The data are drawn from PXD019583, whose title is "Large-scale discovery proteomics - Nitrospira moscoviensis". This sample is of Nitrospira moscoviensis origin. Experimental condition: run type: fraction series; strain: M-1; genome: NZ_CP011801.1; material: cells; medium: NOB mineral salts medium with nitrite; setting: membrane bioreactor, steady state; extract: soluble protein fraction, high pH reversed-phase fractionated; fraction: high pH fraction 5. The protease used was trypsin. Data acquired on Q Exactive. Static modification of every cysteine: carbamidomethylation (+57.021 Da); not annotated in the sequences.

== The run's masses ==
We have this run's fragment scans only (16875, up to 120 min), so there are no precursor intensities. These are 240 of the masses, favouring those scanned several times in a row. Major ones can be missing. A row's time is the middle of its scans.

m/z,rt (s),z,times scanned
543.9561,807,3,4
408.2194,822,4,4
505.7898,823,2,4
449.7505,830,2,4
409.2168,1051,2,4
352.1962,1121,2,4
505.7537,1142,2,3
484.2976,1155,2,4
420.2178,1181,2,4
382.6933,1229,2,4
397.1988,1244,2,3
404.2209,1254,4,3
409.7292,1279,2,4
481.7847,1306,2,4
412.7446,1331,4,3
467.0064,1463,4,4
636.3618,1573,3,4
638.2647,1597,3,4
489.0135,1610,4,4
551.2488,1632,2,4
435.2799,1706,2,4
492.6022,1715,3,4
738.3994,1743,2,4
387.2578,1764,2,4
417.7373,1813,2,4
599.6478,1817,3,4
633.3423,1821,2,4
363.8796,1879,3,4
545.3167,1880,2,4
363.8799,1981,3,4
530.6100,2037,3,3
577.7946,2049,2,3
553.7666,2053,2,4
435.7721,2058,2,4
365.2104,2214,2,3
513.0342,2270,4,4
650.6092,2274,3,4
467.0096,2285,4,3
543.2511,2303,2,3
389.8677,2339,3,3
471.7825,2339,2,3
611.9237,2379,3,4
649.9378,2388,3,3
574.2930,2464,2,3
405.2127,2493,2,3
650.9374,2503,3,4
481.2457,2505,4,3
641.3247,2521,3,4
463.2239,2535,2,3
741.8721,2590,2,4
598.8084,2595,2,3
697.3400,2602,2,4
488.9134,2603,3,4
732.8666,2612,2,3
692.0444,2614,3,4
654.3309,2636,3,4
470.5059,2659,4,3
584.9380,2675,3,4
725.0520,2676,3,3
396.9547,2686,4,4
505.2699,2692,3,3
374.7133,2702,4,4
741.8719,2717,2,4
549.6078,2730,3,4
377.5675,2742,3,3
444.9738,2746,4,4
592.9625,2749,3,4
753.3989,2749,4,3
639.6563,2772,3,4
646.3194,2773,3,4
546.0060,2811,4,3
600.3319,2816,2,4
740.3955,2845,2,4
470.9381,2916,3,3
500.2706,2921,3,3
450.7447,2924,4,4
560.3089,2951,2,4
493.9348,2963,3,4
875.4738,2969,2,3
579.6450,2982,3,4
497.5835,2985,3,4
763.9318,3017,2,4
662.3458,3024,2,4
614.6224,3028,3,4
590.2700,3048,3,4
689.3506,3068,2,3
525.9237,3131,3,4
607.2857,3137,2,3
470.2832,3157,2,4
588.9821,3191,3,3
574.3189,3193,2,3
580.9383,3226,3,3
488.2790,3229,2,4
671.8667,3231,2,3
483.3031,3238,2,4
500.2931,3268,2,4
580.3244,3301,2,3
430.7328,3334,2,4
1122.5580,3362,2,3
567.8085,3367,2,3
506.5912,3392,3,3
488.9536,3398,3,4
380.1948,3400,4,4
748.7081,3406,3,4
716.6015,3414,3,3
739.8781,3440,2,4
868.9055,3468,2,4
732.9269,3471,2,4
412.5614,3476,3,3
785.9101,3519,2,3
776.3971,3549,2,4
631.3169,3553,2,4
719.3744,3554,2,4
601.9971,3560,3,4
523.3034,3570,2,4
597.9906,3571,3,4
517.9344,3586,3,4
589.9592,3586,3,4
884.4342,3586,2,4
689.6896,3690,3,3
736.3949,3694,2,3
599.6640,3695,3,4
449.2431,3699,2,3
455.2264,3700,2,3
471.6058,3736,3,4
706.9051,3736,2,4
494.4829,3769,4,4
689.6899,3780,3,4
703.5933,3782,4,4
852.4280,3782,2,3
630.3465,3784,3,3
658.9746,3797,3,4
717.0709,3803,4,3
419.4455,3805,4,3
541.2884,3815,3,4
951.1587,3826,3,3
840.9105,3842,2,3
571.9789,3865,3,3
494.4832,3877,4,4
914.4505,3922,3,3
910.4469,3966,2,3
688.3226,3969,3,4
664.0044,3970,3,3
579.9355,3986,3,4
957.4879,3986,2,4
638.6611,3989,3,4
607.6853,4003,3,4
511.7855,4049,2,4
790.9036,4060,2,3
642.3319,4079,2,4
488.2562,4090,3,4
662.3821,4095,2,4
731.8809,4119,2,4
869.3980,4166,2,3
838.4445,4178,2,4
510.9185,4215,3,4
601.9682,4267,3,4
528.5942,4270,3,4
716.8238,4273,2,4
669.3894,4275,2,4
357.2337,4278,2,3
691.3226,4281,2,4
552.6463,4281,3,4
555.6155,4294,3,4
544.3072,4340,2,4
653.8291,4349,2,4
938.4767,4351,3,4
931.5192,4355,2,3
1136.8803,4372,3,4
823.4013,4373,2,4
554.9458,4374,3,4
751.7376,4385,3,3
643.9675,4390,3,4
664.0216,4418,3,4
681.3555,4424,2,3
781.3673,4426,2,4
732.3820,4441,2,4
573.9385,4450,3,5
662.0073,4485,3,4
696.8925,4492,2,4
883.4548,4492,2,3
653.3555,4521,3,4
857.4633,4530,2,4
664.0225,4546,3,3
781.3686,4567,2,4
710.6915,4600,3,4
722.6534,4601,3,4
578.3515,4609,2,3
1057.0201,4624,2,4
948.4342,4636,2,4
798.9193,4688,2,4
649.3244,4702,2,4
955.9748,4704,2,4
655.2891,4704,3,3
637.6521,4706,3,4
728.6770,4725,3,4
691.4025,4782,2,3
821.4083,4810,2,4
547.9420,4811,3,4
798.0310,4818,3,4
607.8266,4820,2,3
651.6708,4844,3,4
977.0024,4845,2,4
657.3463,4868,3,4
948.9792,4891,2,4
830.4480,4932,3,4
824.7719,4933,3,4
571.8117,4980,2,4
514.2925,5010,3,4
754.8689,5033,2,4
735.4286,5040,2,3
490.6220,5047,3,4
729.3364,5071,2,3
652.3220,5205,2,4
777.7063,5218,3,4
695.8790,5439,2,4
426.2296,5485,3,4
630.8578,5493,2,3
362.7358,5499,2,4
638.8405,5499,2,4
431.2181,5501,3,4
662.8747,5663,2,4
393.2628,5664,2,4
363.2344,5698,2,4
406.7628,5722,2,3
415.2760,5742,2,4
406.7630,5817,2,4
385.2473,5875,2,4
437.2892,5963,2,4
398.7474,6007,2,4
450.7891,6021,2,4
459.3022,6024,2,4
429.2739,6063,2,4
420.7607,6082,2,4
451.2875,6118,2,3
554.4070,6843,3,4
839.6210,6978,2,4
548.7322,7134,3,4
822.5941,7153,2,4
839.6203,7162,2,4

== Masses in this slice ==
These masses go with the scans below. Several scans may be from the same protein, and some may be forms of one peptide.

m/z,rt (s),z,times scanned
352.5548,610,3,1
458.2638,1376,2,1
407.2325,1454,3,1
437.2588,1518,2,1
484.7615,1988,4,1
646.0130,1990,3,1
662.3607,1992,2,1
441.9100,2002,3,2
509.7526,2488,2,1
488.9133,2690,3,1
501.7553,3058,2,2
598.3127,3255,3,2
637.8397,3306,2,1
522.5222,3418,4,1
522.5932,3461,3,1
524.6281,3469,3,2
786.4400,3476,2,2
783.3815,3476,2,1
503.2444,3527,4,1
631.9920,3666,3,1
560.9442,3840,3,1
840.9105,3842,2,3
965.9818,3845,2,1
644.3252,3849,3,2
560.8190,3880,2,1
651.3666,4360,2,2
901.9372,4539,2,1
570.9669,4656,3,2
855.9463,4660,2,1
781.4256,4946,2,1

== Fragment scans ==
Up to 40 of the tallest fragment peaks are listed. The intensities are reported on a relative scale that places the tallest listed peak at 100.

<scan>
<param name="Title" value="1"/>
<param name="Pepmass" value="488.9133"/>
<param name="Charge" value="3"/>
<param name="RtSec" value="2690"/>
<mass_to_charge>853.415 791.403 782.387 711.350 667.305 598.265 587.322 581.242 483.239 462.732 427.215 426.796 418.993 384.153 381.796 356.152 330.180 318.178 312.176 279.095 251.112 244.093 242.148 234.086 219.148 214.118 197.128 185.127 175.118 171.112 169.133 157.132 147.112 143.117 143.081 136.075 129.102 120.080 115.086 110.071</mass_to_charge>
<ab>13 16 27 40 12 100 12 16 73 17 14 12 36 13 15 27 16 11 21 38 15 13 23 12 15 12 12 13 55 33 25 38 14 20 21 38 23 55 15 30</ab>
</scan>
Suggested sequence: YDIKDVGVDNAGAK
Confidence: 45%
Next best: something else, probability 55%
Source protein: Maltose/maltodextrin-binding periplasmic protein (malE, P0AEX9, Escherichia coli), if the peptide is right
Ion assignments: 147.112: y1, 279.095: b2, 791.403: b7, 129.102: y1-H2O, 483.239: precursor-NH3³⁺, 136.075: imm. Y

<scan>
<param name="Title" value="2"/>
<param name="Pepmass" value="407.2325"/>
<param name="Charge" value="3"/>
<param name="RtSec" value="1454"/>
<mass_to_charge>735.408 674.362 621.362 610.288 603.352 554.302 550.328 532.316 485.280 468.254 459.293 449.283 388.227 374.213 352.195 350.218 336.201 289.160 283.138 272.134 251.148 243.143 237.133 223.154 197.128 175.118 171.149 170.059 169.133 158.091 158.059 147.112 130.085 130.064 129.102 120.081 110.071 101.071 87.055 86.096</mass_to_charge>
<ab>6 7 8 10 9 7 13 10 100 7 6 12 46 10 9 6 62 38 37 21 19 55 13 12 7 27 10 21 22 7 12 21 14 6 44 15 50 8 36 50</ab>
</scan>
Suggested sequence: VVHITANPVNR
Confidence: 99%
Next best: none
Source protein: Acriflavin resistance protein acrB (acrB, A0A0K2G7X4)
Ion assignments: 175.118: y1, 289.160: y2, 388.227: y3, 485.280: y4, 243.143: y4²⁺, 336.201: b3, 449.283: b4, 550.328: b5, 621.362: b6, 735.408: b7, 158.091: y1-NH3, 272.134: y2-NH3, 468.254: y4-NH3, 532.316: b5-H2O, 603.352: b6-H2O, 171.149: a2, 169.133: int(PV-CO), 197.128: int(PV), 223.154: int(HI-CO), 237.133: int(VH), 251.148: int(HI), 283.138: int(ANP), 350.218: int(VHI), 352.195: int(HIT), 86.096: imm. L/I, 87.055: imm. N, 110.071: imm. H

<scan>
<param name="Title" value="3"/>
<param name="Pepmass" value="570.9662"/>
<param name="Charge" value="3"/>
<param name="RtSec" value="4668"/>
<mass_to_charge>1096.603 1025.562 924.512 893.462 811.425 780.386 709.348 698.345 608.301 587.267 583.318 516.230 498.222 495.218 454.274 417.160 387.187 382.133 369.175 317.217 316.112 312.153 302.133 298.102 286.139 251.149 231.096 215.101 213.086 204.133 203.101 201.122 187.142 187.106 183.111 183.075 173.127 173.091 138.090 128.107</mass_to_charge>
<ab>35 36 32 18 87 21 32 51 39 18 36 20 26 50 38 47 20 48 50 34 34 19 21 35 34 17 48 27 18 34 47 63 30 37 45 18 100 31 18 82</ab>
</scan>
Suggested sequence: VTEADVATILDEHIGK
Confidence: 99%
Next best: none
Source protein: 2Fe-2S Ferredoxin (NITMOv2_1739, A0A0K2GBB0)
Ion assignments: 204.133: y2, 317.217: y3, 454.274: y4, 583.318: y5, 698.345: y6, 811.425: y7, 924.512: y8, 1025.562: y9, 1096.603: y10, 201.122: b2, 516.230: b5, 187.106: y2-NH3, 183.111: b2-H2O, 312.153: b3-H2O, 498.222: b5-H2O, 173.127: a2, 173.091: int(AT), 203.101: int(TE-CO), 213.086: int(TE-H2O), 215.101: int(DV), 231.096: int(TE), 251.149: int(HI), 286.139: int(ADV), 298.102: int(EAD-H2O), 302.133: int(TEA), 316.112: int(EAD), 382.133: int(DEH), 387.187: int(DVAT), 417.160: int(TEAD), 495.218: int(LDEH)

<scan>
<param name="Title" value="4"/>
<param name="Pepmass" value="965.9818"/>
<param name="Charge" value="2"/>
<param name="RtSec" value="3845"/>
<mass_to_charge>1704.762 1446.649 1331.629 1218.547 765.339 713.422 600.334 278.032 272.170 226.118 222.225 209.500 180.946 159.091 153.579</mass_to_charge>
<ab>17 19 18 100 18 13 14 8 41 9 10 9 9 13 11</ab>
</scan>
Suggested sequence: KVGTVDLPQEVFGCEPR
Confidence: 90%
Next best: none
Source protein: Large ribosomal subunit protein uL4 (rplD, A0A0K2G9L7)
Ion assignments: 272.170: y2, 765.339: y6, 1218.547: y10, 1331.629: y11, 1446.649: y12, 600.334: b6, 713.422: b7, 226.118: int(PQ)

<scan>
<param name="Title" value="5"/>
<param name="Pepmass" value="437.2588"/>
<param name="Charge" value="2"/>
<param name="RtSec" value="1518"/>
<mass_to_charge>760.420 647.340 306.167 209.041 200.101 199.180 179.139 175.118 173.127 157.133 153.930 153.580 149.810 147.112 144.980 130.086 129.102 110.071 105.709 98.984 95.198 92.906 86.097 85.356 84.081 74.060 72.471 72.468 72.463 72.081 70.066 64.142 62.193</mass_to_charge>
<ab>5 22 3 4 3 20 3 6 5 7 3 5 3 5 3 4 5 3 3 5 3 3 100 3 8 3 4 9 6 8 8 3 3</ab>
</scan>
Suggested sequence: ILGSTNIR
Confidence: 90%
Next best: none
Source protein: ABC-type transport auxiliary lipoprotein component domain-containing protein (NITMOv2_0079, A0A0K2G6C7)
Ion assignments: 175.118: y1, 647.340: y6, 760.420: y7, 199.180: a2, 74.060: imm. T, 86.097: imm. L/I

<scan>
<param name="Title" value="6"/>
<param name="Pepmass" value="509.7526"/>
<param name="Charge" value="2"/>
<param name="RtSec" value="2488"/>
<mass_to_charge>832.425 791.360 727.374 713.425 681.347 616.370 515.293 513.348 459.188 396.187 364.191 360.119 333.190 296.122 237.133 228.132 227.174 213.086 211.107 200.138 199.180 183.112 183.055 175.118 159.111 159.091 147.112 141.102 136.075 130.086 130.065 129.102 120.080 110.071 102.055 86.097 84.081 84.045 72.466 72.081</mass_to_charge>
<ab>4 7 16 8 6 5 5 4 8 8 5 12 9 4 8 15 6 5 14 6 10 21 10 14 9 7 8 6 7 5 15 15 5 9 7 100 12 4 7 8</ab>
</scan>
Suggested sequence: LNPDM[+15.9949]VWK
Confidence: 90%
Next best: none
Source protein: 2Fe-2S Ferredoxin (NITMOv2_1739, A0A0K2GBB0)
Ion assignments: 147.112: y1, 333.190: y2, 396.187: y6²⁺, 228.132: b2, 129.102: y1-H2O, 130.086: y1-NH3, 727.374: y6-CH4SO, 364.191: y6-CH4SO²⁺, 211.107: b2-NH3, 200.138: a2, 213.086: int(PD), 459.188: int(PDM[+15.9949]V), 72.081: imm. V, 84.081: imm. K-NH3, 86.097: imm. L/I, 159.091: imm. W

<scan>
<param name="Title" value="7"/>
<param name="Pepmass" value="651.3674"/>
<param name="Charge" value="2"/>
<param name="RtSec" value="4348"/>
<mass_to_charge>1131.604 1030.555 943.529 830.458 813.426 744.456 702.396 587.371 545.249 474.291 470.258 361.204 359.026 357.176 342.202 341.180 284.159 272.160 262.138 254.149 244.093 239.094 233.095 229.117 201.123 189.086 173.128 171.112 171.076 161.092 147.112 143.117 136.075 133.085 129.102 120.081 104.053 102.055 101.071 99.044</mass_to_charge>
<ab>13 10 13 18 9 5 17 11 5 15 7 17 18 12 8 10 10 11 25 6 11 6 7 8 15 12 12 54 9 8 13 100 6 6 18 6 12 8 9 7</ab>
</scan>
Suggested sequence: AVTSLQDLLVDK
Confidence: 99%
Next best: none
Source protein: Protein translocase subunit SecD (secD, A0A0K2GGE0)
Ion assignments: 147.112: y1, 262.138: y2, 361.204: y3, 474.291: y4, 587.371: y5, 702.396: y6, 830.458: y7, 943.529: y8, 1030.555: y9, 1131.604: y10, 171.112: b2, 272.160: b3, 129.102: y1-H2O, 813.426: y7-NH3, 254.149: b3-H2O, 341.180: b4-H2O, 143.117: a2, 161.092: int(TS-CO), 171.076: int(TS-H2O), 173.128: int(VT-CO), 189.086: int(TS), 201.123: int(VT), 229.117: int(DL), 244.093: int(QD), 342.202: int(DLL), 357.176: int(LQD), 470.258: int(LQDL), 101.071: imm. Q

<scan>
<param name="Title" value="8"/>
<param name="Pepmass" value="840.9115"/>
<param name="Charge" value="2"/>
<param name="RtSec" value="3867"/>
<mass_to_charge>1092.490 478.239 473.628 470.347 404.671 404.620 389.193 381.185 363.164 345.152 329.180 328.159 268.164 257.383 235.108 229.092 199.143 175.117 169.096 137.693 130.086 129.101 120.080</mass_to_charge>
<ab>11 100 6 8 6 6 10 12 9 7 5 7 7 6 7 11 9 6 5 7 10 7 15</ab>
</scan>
Suggested sequence: FSQILSSVEPDPPGHA
Confidence: 90%
Next best: none
Source protein: Uncharacterized protein (NITMOv2_0040, A0A0K2G6L0)
Ion assignments: 381.185: y4, 478.239: y5, 1092.490: y11, 235.108: b2, 363.164: b3, 345.152: b3-H2O, 329.180: int(SQI), 389.193: int(PPGH), 120.080: imm. F

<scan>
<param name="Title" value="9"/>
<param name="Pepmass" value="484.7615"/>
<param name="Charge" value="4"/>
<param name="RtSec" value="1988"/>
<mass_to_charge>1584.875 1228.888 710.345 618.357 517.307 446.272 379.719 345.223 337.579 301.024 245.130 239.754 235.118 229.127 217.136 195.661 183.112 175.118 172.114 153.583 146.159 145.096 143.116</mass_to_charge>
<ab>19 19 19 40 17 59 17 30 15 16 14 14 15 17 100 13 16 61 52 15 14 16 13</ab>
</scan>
Suggested sequence: MIATEPHKAEPITATVAR
Confidence: 90%
Next best: none
Source protein: Vitamin B12 import system, permease protein BtuC (btuC, A0A0K2GBC7)
Ion assignments: 175.118: y1, 345.223: y3, 446.272: y4, 517.307: y5, 618.357: y6, 245.130: b2, 229.127: y2-NH3, 217.136: a2, 235.118: int(PH)

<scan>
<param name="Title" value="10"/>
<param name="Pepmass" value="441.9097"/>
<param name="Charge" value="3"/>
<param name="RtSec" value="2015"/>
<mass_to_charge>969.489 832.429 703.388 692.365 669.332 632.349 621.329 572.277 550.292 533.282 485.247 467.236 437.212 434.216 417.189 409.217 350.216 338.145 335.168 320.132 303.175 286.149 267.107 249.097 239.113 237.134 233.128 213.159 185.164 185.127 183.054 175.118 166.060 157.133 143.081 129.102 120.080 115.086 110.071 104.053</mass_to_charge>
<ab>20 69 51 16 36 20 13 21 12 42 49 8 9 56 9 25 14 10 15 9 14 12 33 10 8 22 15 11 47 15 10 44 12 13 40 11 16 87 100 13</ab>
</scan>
Suggested sequence: AALVHEAVVMQR
Confidence: 99%
Next best: none
Source protein: Large ribosomal subunit protein uL4 (rplD, A0A0K2G9L7)
Ion assignments: 175.118: y1, 303.175: y2, 434.216: y3, 533.282: y4, 632.349: y5, 703.388: y6, 832.429: y7, 969.489: y8, 485.247: y8²⁺, 143.081: b2, 621.329: b6, 692.365: b7, 286.149: y2-NH3, 417.189: y3-NH3, 115.086: a2, 157.133: int(AL-CO), 185.127: int(AL), 185.164: int(LV-CO), 213.159: int(LV), 237.134: int(VH), 239.113: int(HE-CO), 249.097: int(HE-H2O), 267.107: int(HE), 320.132: int(HEA-H2O), 338.145: int(HEA), 350.216: int(LVH), 437.212: int(VHEA), 104.053: imm. M, 110.071: imm. H

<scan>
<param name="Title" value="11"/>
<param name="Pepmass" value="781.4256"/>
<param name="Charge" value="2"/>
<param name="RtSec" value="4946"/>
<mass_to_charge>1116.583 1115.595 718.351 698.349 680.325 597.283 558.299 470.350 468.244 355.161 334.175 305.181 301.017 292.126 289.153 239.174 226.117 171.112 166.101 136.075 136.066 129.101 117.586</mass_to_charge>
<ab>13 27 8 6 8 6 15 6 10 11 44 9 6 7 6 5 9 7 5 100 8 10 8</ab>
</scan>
Suggested sequence: IGYLPQELETITGK
Confidence: 90%
Next best: none
Source protein: Putative ABC-type transport system, ATPase component (NITMOv2_4056, A0A0K2GHL6)
Ion assignments: 305.181: y3, 1115.595: y10, 558.299: y10²⁺, 171.112: b2, 334.175: b3, 129.101: y1-H2O, 226.117: int(PQ), 355.161: int(PQE), 468.244: int(LPQE), 597.283: int(PQELE), 136.075: imm. Y

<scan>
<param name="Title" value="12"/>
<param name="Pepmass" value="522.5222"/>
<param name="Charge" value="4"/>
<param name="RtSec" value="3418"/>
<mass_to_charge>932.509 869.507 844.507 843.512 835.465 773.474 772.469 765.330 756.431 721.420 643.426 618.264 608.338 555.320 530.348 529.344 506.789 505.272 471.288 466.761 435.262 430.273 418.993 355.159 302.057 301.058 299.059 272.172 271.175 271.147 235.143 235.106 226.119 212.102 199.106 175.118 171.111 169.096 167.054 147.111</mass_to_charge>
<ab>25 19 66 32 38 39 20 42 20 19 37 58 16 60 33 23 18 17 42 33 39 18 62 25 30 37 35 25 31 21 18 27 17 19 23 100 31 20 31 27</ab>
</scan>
Relative to scan 4, this peptide measures about 156.11 Da heavier. Shared peaks include that scan's y2 and y6. Moved by the same mass: that scan's b6 to 756.431 (b7 here).
Suggested sequence: RKVGTVDLPQEVFGCEPR
Confidence: 90%
Next best: none
Source protein: Large ribosomal subunit protein uL4 (rplD, A0A0K2G9L7)
Ion assignments: 175.118: y1, 272.172: y2, 618.264: y5, 765.330: y6, 756.431: b7, 869.507: b8, 435.262: b8²⁺, 355.159: int(PQE)
Apparently also in the isolation window: LPNIYNALK, 2+, precursor 523.30. Ions: 147.111: y1, 608.338: y5, 721.420: y6, 835.465: y7, 932.509: y8

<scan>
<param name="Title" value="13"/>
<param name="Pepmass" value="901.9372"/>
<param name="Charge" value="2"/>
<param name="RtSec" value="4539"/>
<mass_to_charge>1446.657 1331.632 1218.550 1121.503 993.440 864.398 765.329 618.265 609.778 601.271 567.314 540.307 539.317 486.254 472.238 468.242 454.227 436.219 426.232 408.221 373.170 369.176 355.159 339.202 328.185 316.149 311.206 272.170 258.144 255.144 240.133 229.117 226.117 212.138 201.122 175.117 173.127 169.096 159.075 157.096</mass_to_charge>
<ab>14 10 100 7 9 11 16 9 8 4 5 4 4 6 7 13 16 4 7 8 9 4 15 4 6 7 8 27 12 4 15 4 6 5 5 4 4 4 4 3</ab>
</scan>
Compared with scan 4, this peptide measures about 128.09 Da lighter. Recurring here: that scan's y2, y6, y10, y11 and y12. Shifted by that mass: that scan's b6 to 472.238 (b5 here).
Suggested sequence: VGTVDLPQEVFGCEPR
Confidence: 99%
Next best: none
Source protein: Large ribosomal subunit protein uL4 (rplD, A0A0K2G9L7)
Ion assignments: 175.117: y1, 272.170: y2, 618.265: y5, 765.329: y6, 864.398: y7, 993.440: y8, 1121.503: y9, 1218.550: y10, 609.778: y10²⁺, 1331.632: y11, 1446.657: y12, 157.096: b2, 258.144: b3, 472.238: b5, 255.144: y2-NH3, 601.271: y10-NH3²⁺, 240.133: b3-H2O, 339.202: b4-H2O, 454.227: b5-H2O, 567.314: b6-H2O, 159.075: int(GT), 173.127: int(TV-CO), 201.122: int(TV), 226.117: int(PQ), 229.117: int(DL), 316.149: int(TVD), 328.185: int(VDL), 355.159: int(PQE), 373.170: int(GTVD), 468.242: int(LPQE)

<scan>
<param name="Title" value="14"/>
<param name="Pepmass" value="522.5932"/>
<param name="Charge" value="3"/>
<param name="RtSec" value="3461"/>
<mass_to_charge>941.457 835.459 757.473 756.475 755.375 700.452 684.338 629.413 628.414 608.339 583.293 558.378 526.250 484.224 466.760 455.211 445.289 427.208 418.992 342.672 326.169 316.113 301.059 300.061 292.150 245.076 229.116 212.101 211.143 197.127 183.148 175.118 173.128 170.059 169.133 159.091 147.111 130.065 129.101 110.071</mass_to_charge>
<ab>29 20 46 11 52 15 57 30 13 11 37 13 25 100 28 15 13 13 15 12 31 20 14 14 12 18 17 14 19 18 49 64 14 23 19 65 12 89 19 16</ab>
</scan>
Suggested sequence: VPLDEAWATVGHDR
Confidence: 99%
Next best: none
Source protein: Uroporphyrinogen decarboxylase (hemE, A0A0K2G989)
Ion assignments: 175.118: y1, 427.208: y3, 484.224: y4, 583.293: y5, 292.150: y5²⁺, 684.338: y6, 342.672: y6²⁺, 755.375: y7, 941.457: y8, 197.127: b2, 169.133: a2, 183.148: int(PL-CO), 211.143: int(PL), 229.116: int(LD), 245.076: int(DE), 316.113: int(DEA), 326.169: int(PLD), 455.211: int(PLDE), 526.250: int(PLDEA), 110.071: imm. H, 159.091: imm. W

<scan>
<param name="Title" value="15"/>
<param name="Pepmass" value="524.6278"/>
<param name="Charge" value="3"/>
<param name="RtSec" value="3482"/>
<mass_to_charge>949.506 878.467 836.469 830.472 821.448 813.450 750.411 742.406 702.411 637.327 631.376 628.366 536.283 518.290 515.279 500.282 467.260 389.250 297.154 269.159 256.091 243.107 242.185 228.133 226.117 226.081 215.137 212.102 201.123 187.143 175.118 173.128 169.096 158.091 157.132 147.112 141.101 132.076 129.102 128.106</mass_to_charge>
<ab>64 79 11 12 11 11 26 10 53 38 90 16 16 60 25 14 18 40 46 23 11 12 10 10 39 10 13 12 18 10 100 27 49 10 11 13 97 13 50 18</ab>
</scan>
Suggested sequence: IKDSAINQALETIR
Confidence: 99%
Next best: none
Source protein: Protein translocase subunit SecD (secD, A0A0K2GGE0)
Ion assignments: 175.118: y1, 389.250: y3, 518.290: y4, 631.376: y5, 702.411: y6, 830.472: y7, 242.185: b2, 515.279: b5, 628.366: b6, 742.406: b7, 158.091: y1-NH3, 500.282: y4-H2O, 813.450: y7-NH3

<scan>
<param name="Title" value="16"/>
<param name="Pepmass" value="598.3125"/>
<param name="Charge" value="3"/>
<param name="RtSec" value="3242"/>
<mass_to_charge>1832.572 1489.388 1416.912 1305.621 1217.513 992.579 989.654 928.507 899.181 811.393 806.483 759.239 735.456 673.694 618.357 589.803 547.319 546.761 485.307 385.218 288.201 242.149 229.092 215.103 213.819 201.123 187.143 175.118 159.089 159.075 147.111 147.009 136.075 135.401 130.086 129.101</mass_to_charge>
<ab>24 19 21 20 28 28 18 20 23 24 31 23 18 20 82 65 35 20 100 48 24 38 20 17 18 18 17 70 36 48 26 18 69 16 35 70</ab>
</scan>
Suggested sequence: TGTQVDAQWAIHPQLK
Confidence: 90%
Next best: none
Source protein: Uncharacterized protein (NITMOv2_0040, A0A0K2G6L0)
Ion assignments: 147.111: y1, 485.307: y4, 735.456: y6, 806.483: y7, 992.579: y8, 159.075: b2, 129.101: y1-H2O, 130.086: y1-NH3, 159.089: imm. W

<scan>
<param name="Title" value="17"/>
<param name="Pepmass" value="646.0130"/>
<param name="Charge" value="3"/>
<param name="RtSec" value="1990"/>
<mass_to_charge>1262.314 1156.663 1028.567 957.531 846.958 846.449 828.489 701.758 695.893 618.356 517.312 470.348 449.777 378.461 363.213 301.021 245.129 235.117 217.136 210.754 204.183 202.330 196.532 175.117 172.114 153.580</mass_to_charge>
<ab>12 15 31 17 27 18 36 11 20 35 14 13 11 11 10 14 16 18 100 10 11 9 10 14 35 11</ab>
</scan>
The same neutral mass as scan 9, at another charge and at about the same time. The peaks in common include that scan's b2, y1, y5 and y6.
Suggested sequence: MIATEPHKAEPITATVAR
Confidence: 99%
Next best: none
Source protein: Vitamin B12 import system, permease protein BtuC (btuC, A0A0K2GBC7)
Ion assignments: 175.117: y1, 517.312: y5, 618.356: y6, 828.489: y8, 957.531: y9, 1028.567: y10, 1156.663: y11, 695.893: y13²⁺, 846.449: y16²⁺, 245.129: b2, 217.136: a2, 235.117: int(PH), 363.213: int(PHK), 846.958: y16²⁺ iso1

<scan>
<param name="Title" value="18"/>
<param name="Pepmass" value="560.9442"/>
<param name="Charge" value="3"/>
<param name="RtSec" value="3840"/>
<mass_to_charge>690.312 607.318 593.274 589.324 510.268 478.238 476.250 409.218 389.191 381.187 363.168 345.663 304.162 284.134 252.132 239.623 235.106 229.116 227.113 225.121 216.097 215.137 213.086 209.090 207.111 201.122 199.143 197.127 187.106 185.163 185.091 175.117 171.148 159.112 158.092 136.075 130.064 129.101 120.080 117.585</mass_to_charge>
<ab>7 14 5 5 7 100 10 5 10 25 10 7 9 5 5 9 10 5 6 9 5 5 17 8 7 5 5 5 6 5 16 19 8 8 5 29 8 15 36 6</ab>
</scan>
The same neutral mass as scan 8, at another charge and at about the same time. Shared peaks include that scan's b2, b3, y4 and y5.
Suggested sequence: FSQILSSVEPDPPGHA
Confidence: 99%
Next best: none
Source protein: Uncharacterized protein (NITMOv2_0040, A0A0K2G6L0)
Ion assignments: 227.113: y2, 284.134: y3, 381.187: y4, 478.238: y5, 239.623: y5²⁺, 593.274: y6, 690.312: y7, 345.663: y7²⁺, 235.106: b2, 363.168: b3, 476.250: b4, 589.324: b5, 207.111: a2, 159.112: int(SV-CO), 185.091: int(PD-CO), 187.106: int(SV), 201.122: int(LS), 213.086: int(PD), 216.097: int(SQ), 229.116: int(VE), 252.132: int(PPG), 389.191: int(PPGH), 120.080: imm. F

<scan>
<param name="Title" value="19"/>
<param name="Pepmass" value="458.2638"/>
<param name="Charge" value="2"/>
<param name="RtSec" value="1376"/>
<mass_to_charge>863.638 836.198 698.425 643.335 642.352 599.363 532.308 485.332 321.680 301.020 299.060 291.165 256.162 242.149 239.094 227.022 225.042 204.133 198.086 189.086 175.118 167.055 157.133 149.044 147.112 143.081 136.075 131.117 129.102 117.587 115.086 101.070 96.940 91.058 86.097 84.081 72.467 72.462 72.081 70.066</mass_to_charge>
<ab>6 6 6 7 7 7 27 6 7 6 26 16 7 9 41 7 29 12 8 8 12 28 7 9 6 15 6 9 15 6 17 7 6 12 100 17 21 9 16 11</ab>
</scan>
Suggested sequence: AALQGALSGK
Confidence: 99%
Next best: none
Source protein: Large ribosomal subunit protein uL4 (rplD, A0A0K2G9L7)
Ion assignments: 147.112: y1, 204.133: y2, 291.165: y3, 532.308: y6, 143.081: b2, 256.162: b3, 129.102: y1-H2O, 642.352: y7-H2O, 643.335: y7-NH3, 321.680: y7-H2O²⁺, 115.086: a2, 242.149: int(GAL), 84.081: imm. K-NH3, 86.097: imm. L/I, 101.070: imm. Q

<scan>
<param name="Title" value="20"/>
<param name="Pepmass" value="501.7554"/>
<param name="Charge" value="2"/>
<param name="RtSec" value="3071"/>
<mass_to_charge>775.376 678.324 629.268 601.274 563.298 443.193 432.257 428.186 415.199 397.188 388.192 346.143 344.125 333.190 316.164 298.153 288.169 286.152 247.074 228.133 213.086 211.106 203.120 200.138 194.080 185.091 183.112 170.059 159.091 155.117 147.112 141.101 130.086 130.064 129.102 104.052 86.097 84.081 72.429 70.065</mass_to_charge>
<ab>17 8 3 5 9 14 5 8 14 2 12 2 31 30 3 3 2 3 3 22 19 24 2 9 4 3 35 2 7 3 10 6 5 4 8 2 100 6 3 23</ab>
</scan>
Relative to scan 6, this peptide measures about 15.99 Da lighter. The peaks in common include scan 6's b2, y1 and y2. Shifted by that mass, divided by the ion's charge: scan 6's y6²⁺ to 388.192.
Suggested sequence: LNPDMVWK
Confidence: 99%
Next best: none
Source protein: 2Fe-2S Ferredoxin (NITMOv2_1739, A0A0K2GBB0)
Ion assignments: 147.112: y1, 333.190: y2, 432.257: y3, 563.298: y4, 678.324: y5, 775.376: y6, 388.192: y6²⁺, 228.133: b2, 129.102: y1-H2O, 130.086: y1-NH3, 316.164: y2-NH3, 211.106: b2-NH3, 200.138: a2, 185.091: int(PD-CO), 213.086: int(PD), 247.074: int(DM), 286.152: int(VW), 344.125: int(PDM), 346.143: int(DMV), 443.193: int(PDMV), 629.268: int(PDMVW), 70.065: imm. P, 84.081: imm. K-NH3, 86.097: imm. L/I, 104.052: imm. M, 159.091: imm. W

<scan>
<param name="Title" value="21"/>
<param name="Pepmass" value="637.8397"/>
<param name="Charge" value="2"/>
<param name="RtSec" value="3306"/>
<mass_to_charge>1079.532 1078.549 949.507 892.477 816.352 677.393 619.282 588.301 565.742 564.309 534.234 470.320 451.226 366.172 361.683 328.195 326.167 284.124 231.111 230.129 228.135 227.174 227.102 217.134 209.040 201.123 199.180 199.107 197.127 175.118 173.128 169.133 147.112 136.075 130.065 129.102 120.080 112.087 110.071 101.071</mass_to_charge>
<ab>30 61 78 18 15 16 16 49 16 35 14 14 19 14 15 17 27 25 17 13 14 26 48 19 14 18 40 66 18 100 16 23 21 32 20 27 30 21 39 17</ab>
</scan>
Suggested sequence: VPEGSQILFER
Confidence: 99%
Next best: none
Source protein: Protein translocase subunit SecD (secD, A0A0K2GGE0)
Ion assignments: 175.118: y1, 451.226: y3, 564.309: y4, 677.393: y5, 892.477: y7, 949.507: y8, 1078.549: y9, 588.301: y10²⁺, 197.127: b2, 326.167: b3, 169.133: a2, 199.107: int(PE-CO), 199.180: int(IL-CO), 227.102: int(PE), 227.174: int(IL), 284.124: int(PEG), 101.071: imm. Q, 112.087: imm. R-NH3, 120.080: imm. F

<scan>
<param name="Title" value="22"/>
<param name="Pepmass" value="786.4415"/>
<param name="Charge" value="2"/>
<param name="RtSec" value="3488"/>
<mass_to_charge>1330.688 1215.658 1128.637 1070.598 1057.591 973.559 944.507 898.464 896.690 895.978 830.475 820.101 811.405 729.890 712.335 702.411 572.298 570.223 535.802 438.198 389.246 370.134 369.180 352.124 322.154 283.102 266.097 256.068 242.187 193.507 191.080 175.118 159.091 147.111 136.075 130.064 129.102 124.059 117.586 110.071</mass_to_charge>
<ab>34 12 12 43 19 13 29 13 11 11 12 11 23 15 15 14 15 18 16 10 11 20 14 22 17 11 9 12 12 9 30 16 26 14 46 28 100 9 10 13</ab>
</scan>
The same neutral mass as scan 15, in a different charge state and at about the same time. Shared peaks include that scan's b2, y1, y3, y6 and y7.
Suggested sequence: IKDSAINQALETIR
Confidence: 90%
Next best: none
Source protein: Protein translocase subunit SecD (secD, A0A0K2GGE0)
Ion assignments: 175.118: y1, 389.246: y3, 702.411: y6, 830.475: y7, 944.507: y8, 1057.591: y9, 1128.637: y10, 1215.658: y11, 1330.688: y12, 729.890: y13²⁺, 242.187: b2

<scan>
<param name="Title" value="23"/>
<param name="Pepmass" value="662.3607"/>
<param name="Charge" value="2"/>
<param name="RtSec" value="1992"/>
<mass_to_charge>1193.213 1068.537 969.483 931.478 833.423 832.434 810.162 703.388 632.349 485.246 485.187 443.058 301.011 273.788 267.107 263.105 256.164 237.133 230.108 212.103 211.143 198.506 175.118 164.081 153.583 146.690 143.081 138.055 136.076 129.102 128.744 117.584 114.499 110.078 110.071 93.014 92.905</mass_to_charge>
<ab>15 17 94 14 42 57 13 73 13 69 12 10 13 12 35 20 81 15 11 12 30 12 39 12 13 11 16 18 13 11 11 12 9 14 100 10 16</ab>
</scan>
Same neutral mass as scan 10, at another charge and at about the same time. Recurring here: scan 10's b2, y1, y5, y6, y7, y8 and y8²⁺.
Suggested sequence: AALVHEAVVMQR
Confidence: 99%
Next best: none
Source protein: Large ribosomal subunit protein uL4 (rplD, A0A0K2G9L7)
Ion assignments: 175.118: y1, 632.349: y5, 703.388: y6, 832.434: y7, 969.483: y8, 485.246: y8²⁺, 143.081: b2, 256.164: b3, 237.133: int(VH), 267.107: int(HE), 110.071: imm. H

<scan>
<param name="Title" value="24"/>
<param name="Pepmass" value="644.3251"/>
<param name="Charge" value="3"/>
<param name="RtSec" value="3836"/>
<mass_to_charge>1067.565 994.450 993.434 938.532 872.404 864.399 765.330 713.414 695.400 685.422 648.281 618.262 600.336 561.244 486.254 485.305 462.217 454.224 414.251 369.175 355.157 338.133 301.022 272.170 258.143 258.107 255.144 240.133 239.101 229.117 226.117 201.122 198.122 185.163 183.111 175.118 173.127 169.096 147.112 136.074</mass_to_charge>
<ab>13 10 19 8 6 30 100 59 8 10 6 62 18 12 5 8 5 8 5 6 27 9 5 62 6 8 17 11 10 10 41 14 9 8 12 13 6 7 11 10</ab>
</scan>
The same neutral mass as scan 4, at another charge and at about the same time. The peaks in common include that scan's b6, b7, y2 and y6.
Suggested sequence: KVGTVDLPQEVFGCEPR
Confidence: 99%
Next best: none
Source protein: Large ribosomal subunit protein uL4 (rplD, A0A0K2G9L7)
Ion assignments: 175.118: y1, 272.170: y2, 561.244: y4, 618.262: y5, 765.330: y6, 864.399: y7, 993.434: y8, 485.305: b5, 600.336: b6, 713.414: b7, 938.532: b9, 1067.565: b10, 255.144: y2-NH3, 695.400: b7-H2O, 685.422: a7, 173.127: int(TV-CO), 183.111: int(TV-H2O), 198.122: int(PQ-CO), 201.122: int(TV), 226.117: int(PQ), 229.117: int(DL), 240.133: int(VGT-H2O), 258.107: int(QE), 258.143: int(VGT), 355.157: int(PQE), 454.224: int(DLPQ)

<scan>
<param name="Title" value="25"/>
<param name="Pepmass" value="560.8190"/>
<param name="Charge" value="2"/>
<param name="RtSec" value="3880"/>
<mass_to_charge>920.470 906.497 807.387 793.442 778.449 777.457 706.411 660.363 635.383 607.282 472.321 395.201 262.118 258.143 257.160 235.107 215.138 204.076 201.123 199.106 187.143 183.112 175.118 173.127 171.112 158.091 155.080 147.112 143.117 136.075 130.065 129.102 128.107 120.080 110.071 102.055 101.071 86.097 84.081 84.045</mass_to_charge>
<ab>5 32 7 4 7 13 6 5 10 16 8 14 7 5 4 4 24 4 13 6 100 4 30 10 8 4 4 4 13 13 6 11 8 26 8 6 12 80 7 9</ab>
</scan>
Suggested sequence: TIEAAYALLR
Confidence: 99%
Next best: none
Source protein: HEPN domain-containing protein (NITMOv2_1730, A0A0K2GB27)
Ion assignments: 175.118: y1, 472.321: y4, 635.383: y5, 777.457: y7, 906.497: y8, 215.138: b2, 158.091: y1-NH3, 187.143: a2, 235.107: int(AY), 84.045: imm. E-H2O, 86.097: imm. L/I, 102.055: imm. E, 136.075: imm. Y

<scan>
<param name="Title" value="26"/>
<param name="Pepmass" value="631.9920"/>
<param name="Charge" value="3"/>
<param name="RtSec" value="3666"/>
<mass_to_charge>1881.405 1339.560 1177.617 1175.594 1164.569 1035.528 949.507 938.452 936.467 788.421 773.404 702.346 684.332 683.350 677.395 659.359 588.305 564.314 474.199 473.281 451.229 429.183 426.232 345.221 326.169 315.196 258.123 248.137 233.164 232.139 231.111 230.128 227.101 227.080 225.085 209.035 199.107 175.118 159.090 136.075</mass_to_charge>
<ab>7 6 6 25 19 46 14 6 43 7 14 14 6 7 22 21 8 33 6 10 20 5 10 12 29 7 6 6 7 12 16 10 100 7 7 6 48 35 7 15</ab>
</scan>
Against scan 21, this peptide measures about 619.29 Da heavier. Shared peaks include scan 21's y1, y3, y4, y5, y8 and y10²⁺.
Suggested sequence: QFESKVPEGSQILFER
Confidence: 90%
Next best: none
Source protein: Protein translocase subunit SecD (secD, A0A0K2GGE0)
Ion assignments: 175.118: y1, 451.229: y3, 564.314: y4, 677.395: y5, 949.507: y8, 1175.594: y10, 588.305: y10²⁺, 788.421: y6-NH3, 258.123: b2-H2O, 474.199: b4-H2O, 702.346: b6-NH3, 248.137: a2
Apparently also in the isolation window: PEVYNWQLGR, 2+, precursor 631.32. Ions: 227.101: b2, 232.139: y2, 326.169: b3, 345.221: y3, 473.281: y4, 659.359: y5, 773.404: y6, 936.467: y7, 1035.528: y8, 1164.569: y9

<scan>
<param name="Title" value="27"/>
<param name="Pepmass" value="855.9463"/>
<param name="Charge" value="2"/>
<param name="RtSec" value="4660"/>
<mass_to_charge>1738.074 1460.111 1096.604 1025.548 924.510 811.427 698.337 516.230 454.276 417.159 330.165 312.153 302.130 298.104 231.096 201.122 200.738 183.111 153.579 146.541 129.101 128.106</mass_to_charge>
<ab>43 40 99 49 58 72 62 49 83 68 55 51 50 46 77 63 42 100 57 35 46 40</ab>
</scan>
Same neutral mass as scan 3, in a different charge state and at about the same time. The peaks in common include scan 3's b2, b5, y4, y6, y7, y8, y9 and y10.
Suggested sequence: VTEADVATILDEHIGK
Confidence: 99%
Next best: none
Source protein: 2Fe-2S Ferredoxin (NITMOv2_1739, A0A0K2GBB0)
Ion assignments: 454.276: y4, 698.337: y6, 811.427: y7, 924.510: y8, 1025.548: y9, 1096.604: y10, 201.122: b2, 330.165: b3, 516.230: b5, 129.101: y1-H2O, 183.111: b2-H2O, 312.153: b3-H2O, 231.096: int(TE), 302.130: int(TEA), 417.159: int(TEAD)

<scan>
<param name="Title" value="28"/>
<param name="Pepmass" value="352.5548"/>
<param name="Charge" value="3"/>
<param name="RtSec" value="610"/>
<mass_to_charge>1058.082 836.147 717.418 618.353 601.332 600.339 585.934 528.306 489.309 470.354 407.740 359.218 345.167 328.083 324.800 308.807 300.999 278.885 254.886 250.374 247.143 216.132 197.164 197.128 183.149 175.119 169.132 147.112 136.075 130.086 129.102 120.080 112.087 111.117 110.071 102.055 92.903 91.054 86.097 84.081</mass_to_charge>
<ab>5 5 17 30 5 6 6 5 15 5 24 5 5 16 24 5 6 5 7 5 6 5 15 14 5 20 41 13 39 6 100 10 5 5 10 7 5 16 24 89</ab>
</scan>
Suggested sequence: KIPVESVKR
Confidence: 99%
Next best: none
Source protein: Protein translocase subunit SecD (secD, A0A0K2GGE0)
Ion assignments: 175.119: y1, 489.309: y4, 618.353: y5, 717.418: y6, 359.218: y6²⁺, 407.740: y7²⁺, 600.339: y5-H2O, 601.332: y5-NH3, 84.081: imm. K-NH3, 86.097: imm. L/I, 102.055: imm. E, 112.087: imm. R-NH3

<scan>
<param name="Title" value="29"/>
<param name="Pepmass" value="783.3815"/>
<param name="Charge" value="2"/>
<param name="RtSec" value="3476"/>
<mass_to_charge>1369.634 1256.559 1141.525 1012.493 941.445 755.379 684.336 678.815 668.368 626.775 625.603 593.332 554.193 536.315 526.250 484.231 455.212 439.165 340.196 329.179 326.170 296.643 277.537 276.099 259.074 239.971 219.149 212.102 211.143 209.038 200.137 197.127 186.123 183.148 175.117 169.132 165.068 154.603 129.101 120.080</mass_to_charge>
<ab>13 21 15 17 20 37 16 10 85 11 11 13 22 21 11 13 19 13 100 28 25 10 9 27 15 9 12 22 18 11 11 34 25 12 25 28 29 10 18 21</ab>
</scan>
Same neutral mass as scan 14, at another charge and at about the same time. Shared peaks include that scan's b2, y1, y4, y6, y7 and y8.
Suggested sequence: VPLDEAWATVGHDR
Confidence: 99%
Next best: none
Source protein: Uroporphyrinogen decarboxylase (hemE, A0A0K2G989)
Ion assignments: 175.117: y1, 484.231: y4, 684.336: y6, 755.379: y7, 941.445: y8, 1012.493: y9, 1141.525: y10, 1256.559: y11, 1369.634: y12, 197.127: b2, 169.132: a2, 326.170: int(PLD), 329.179: int(ATVG), 455.212: int(PLDE), 526.250: int(PLDEA)

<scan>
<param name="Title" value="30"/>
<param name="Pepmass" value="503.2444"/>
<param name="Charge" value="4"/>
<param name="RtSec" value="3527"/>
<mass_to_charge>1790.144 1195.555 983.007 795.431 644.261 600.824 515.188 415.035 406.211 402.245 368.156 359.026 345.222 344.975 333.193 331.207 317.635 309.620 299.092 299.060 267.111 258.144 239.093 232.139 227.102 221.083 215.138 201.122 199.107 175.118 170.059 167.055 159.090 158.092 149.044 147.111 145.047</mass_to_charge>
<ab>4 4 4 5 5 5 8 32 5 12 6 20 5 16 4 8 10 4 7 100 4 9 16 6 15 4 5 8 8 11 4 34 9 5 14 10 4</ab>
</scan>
Suggested sequence: no confident match

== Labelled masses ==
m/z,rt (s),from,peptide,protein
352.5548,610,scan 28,KIPVESVKR,secD
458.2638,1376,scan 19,AALQGALSGK,rplD
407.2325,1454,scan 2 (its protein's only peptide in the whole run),VVHITANPVNR,acrB (rests on one peptide)
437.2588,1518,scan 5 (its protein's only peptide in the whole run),ILGSTNIR,ABC-type transport auxiliary lipoprotein component domain-containing protein (A0A0K2G6C7) (rests on one peptide)
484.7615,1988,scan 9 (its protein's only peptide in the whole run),MIATEPHKAEPITATVAR,btuC (rests on one peptide)
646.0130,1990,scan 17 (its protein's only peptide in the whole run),MIATEPHKAEPITATVAR,btuC (rests on one peptide)
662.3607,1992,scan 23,AALVHEAVVMQR,rplD
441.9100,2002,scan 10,AALVHEAVVMQR,rplD
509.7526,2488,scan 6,LNPDM[+15.9949]VWK,2Fe-2S Ferredoxin (A0A0K2GBB0)
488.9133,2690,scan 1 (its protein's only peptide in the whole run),YDIKDVGVDNAGAK (only a guess),"malE, if the peptide is right (rests on one peptide)"
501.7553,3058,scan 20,LNPDMVWK,2Fe-2S Ferredoxin (A0A0K2GBB0)
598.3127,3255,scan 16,TGTQVDAQWAIHPQLK,Uncharacterized protein (A0A0K2G6L0)
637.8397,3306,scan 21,VPEGSQILFER,secD
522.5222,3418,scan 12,RKVGTVDLPQEVFGCEPR,rplD
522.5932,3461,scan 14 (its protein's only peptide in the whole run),VPLDEAWATVGHDR,hemE (rests on one peptide)
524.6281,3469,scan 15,IKDSAINQALETIR,secD
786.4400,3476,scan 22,IKDSAINQALETIR,secD
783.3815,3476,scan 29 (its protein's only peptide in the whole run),VPLDEAWATVGHDR,hemE (rests on one peptide)
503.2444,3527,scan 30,unknown,-
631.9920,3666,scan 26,QFESKVPEGSQILFER,secD
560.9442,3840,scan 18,FSQILSSVEPDPPGHA,Uncharacterized protein (A0A0K2G6L0)
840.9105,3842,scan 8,FSQILSSVEPDPPGHA,Uncharacterized protein (A0A0K2G6L0)
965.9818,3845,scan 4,KVGTVDLPQEVFGCEPR,rplD
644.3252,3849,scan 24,KVGTVDLPQEVFGCEPR,rplD
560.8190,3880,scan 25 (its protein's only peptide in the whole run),TIEAAYALLR,HEPN domain-containing protein (A0A0K2GB27) (rests on one peptide)
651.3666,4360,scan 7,AVTSLQDLLVDK,secD
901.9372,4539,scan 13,VGTVDLPQEVFGCEPR,rplD
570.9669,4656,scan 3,VTEADVATILDEHIGK,2Fe-2S Ferredoxin (A0A0K2GBB0)
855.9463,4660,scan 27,VTEADVATILDEHIGK,2Fe-2S Ferredoxin (A0A0K2GBB0)
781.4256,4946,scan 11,IGYLPQELETITGK,"Putative ABC-type transport system, ATPase component (A0A0K2GHL6)"

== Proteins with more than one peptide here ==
- Scans 3, 6, 20 and 27: 2 peptides of 2Fe-2S Ferredoxin (NITMOv2_1739, A0A0K2GBB0). These scans cover residues 79-94 and 101-108 of its 108 residues.
- Scans 4, 10, 12, 13, 19, 23 and 24: 5 peptides of Large ribosomal subunit protein uL4 (rplD, A0A0K2G9L7). These scans cover residues 12-41 and 108-117 of its 207 residues.
- Scans 7, 15, 21, 22, 26 and 28: 5 peptides of Protein translocase subunit SecD (secD, A0A0K2GGE0). These scans cover residues 75-95, 148-161 and 235-250 of its 547 residues.
- Scans 8, 16 and 18: 2 peptides of Uncharacterized protein (NITMOv2_0040, A0A0K2G6L0). These scans cover residues 38-53 and 79-94 of its 94 residues.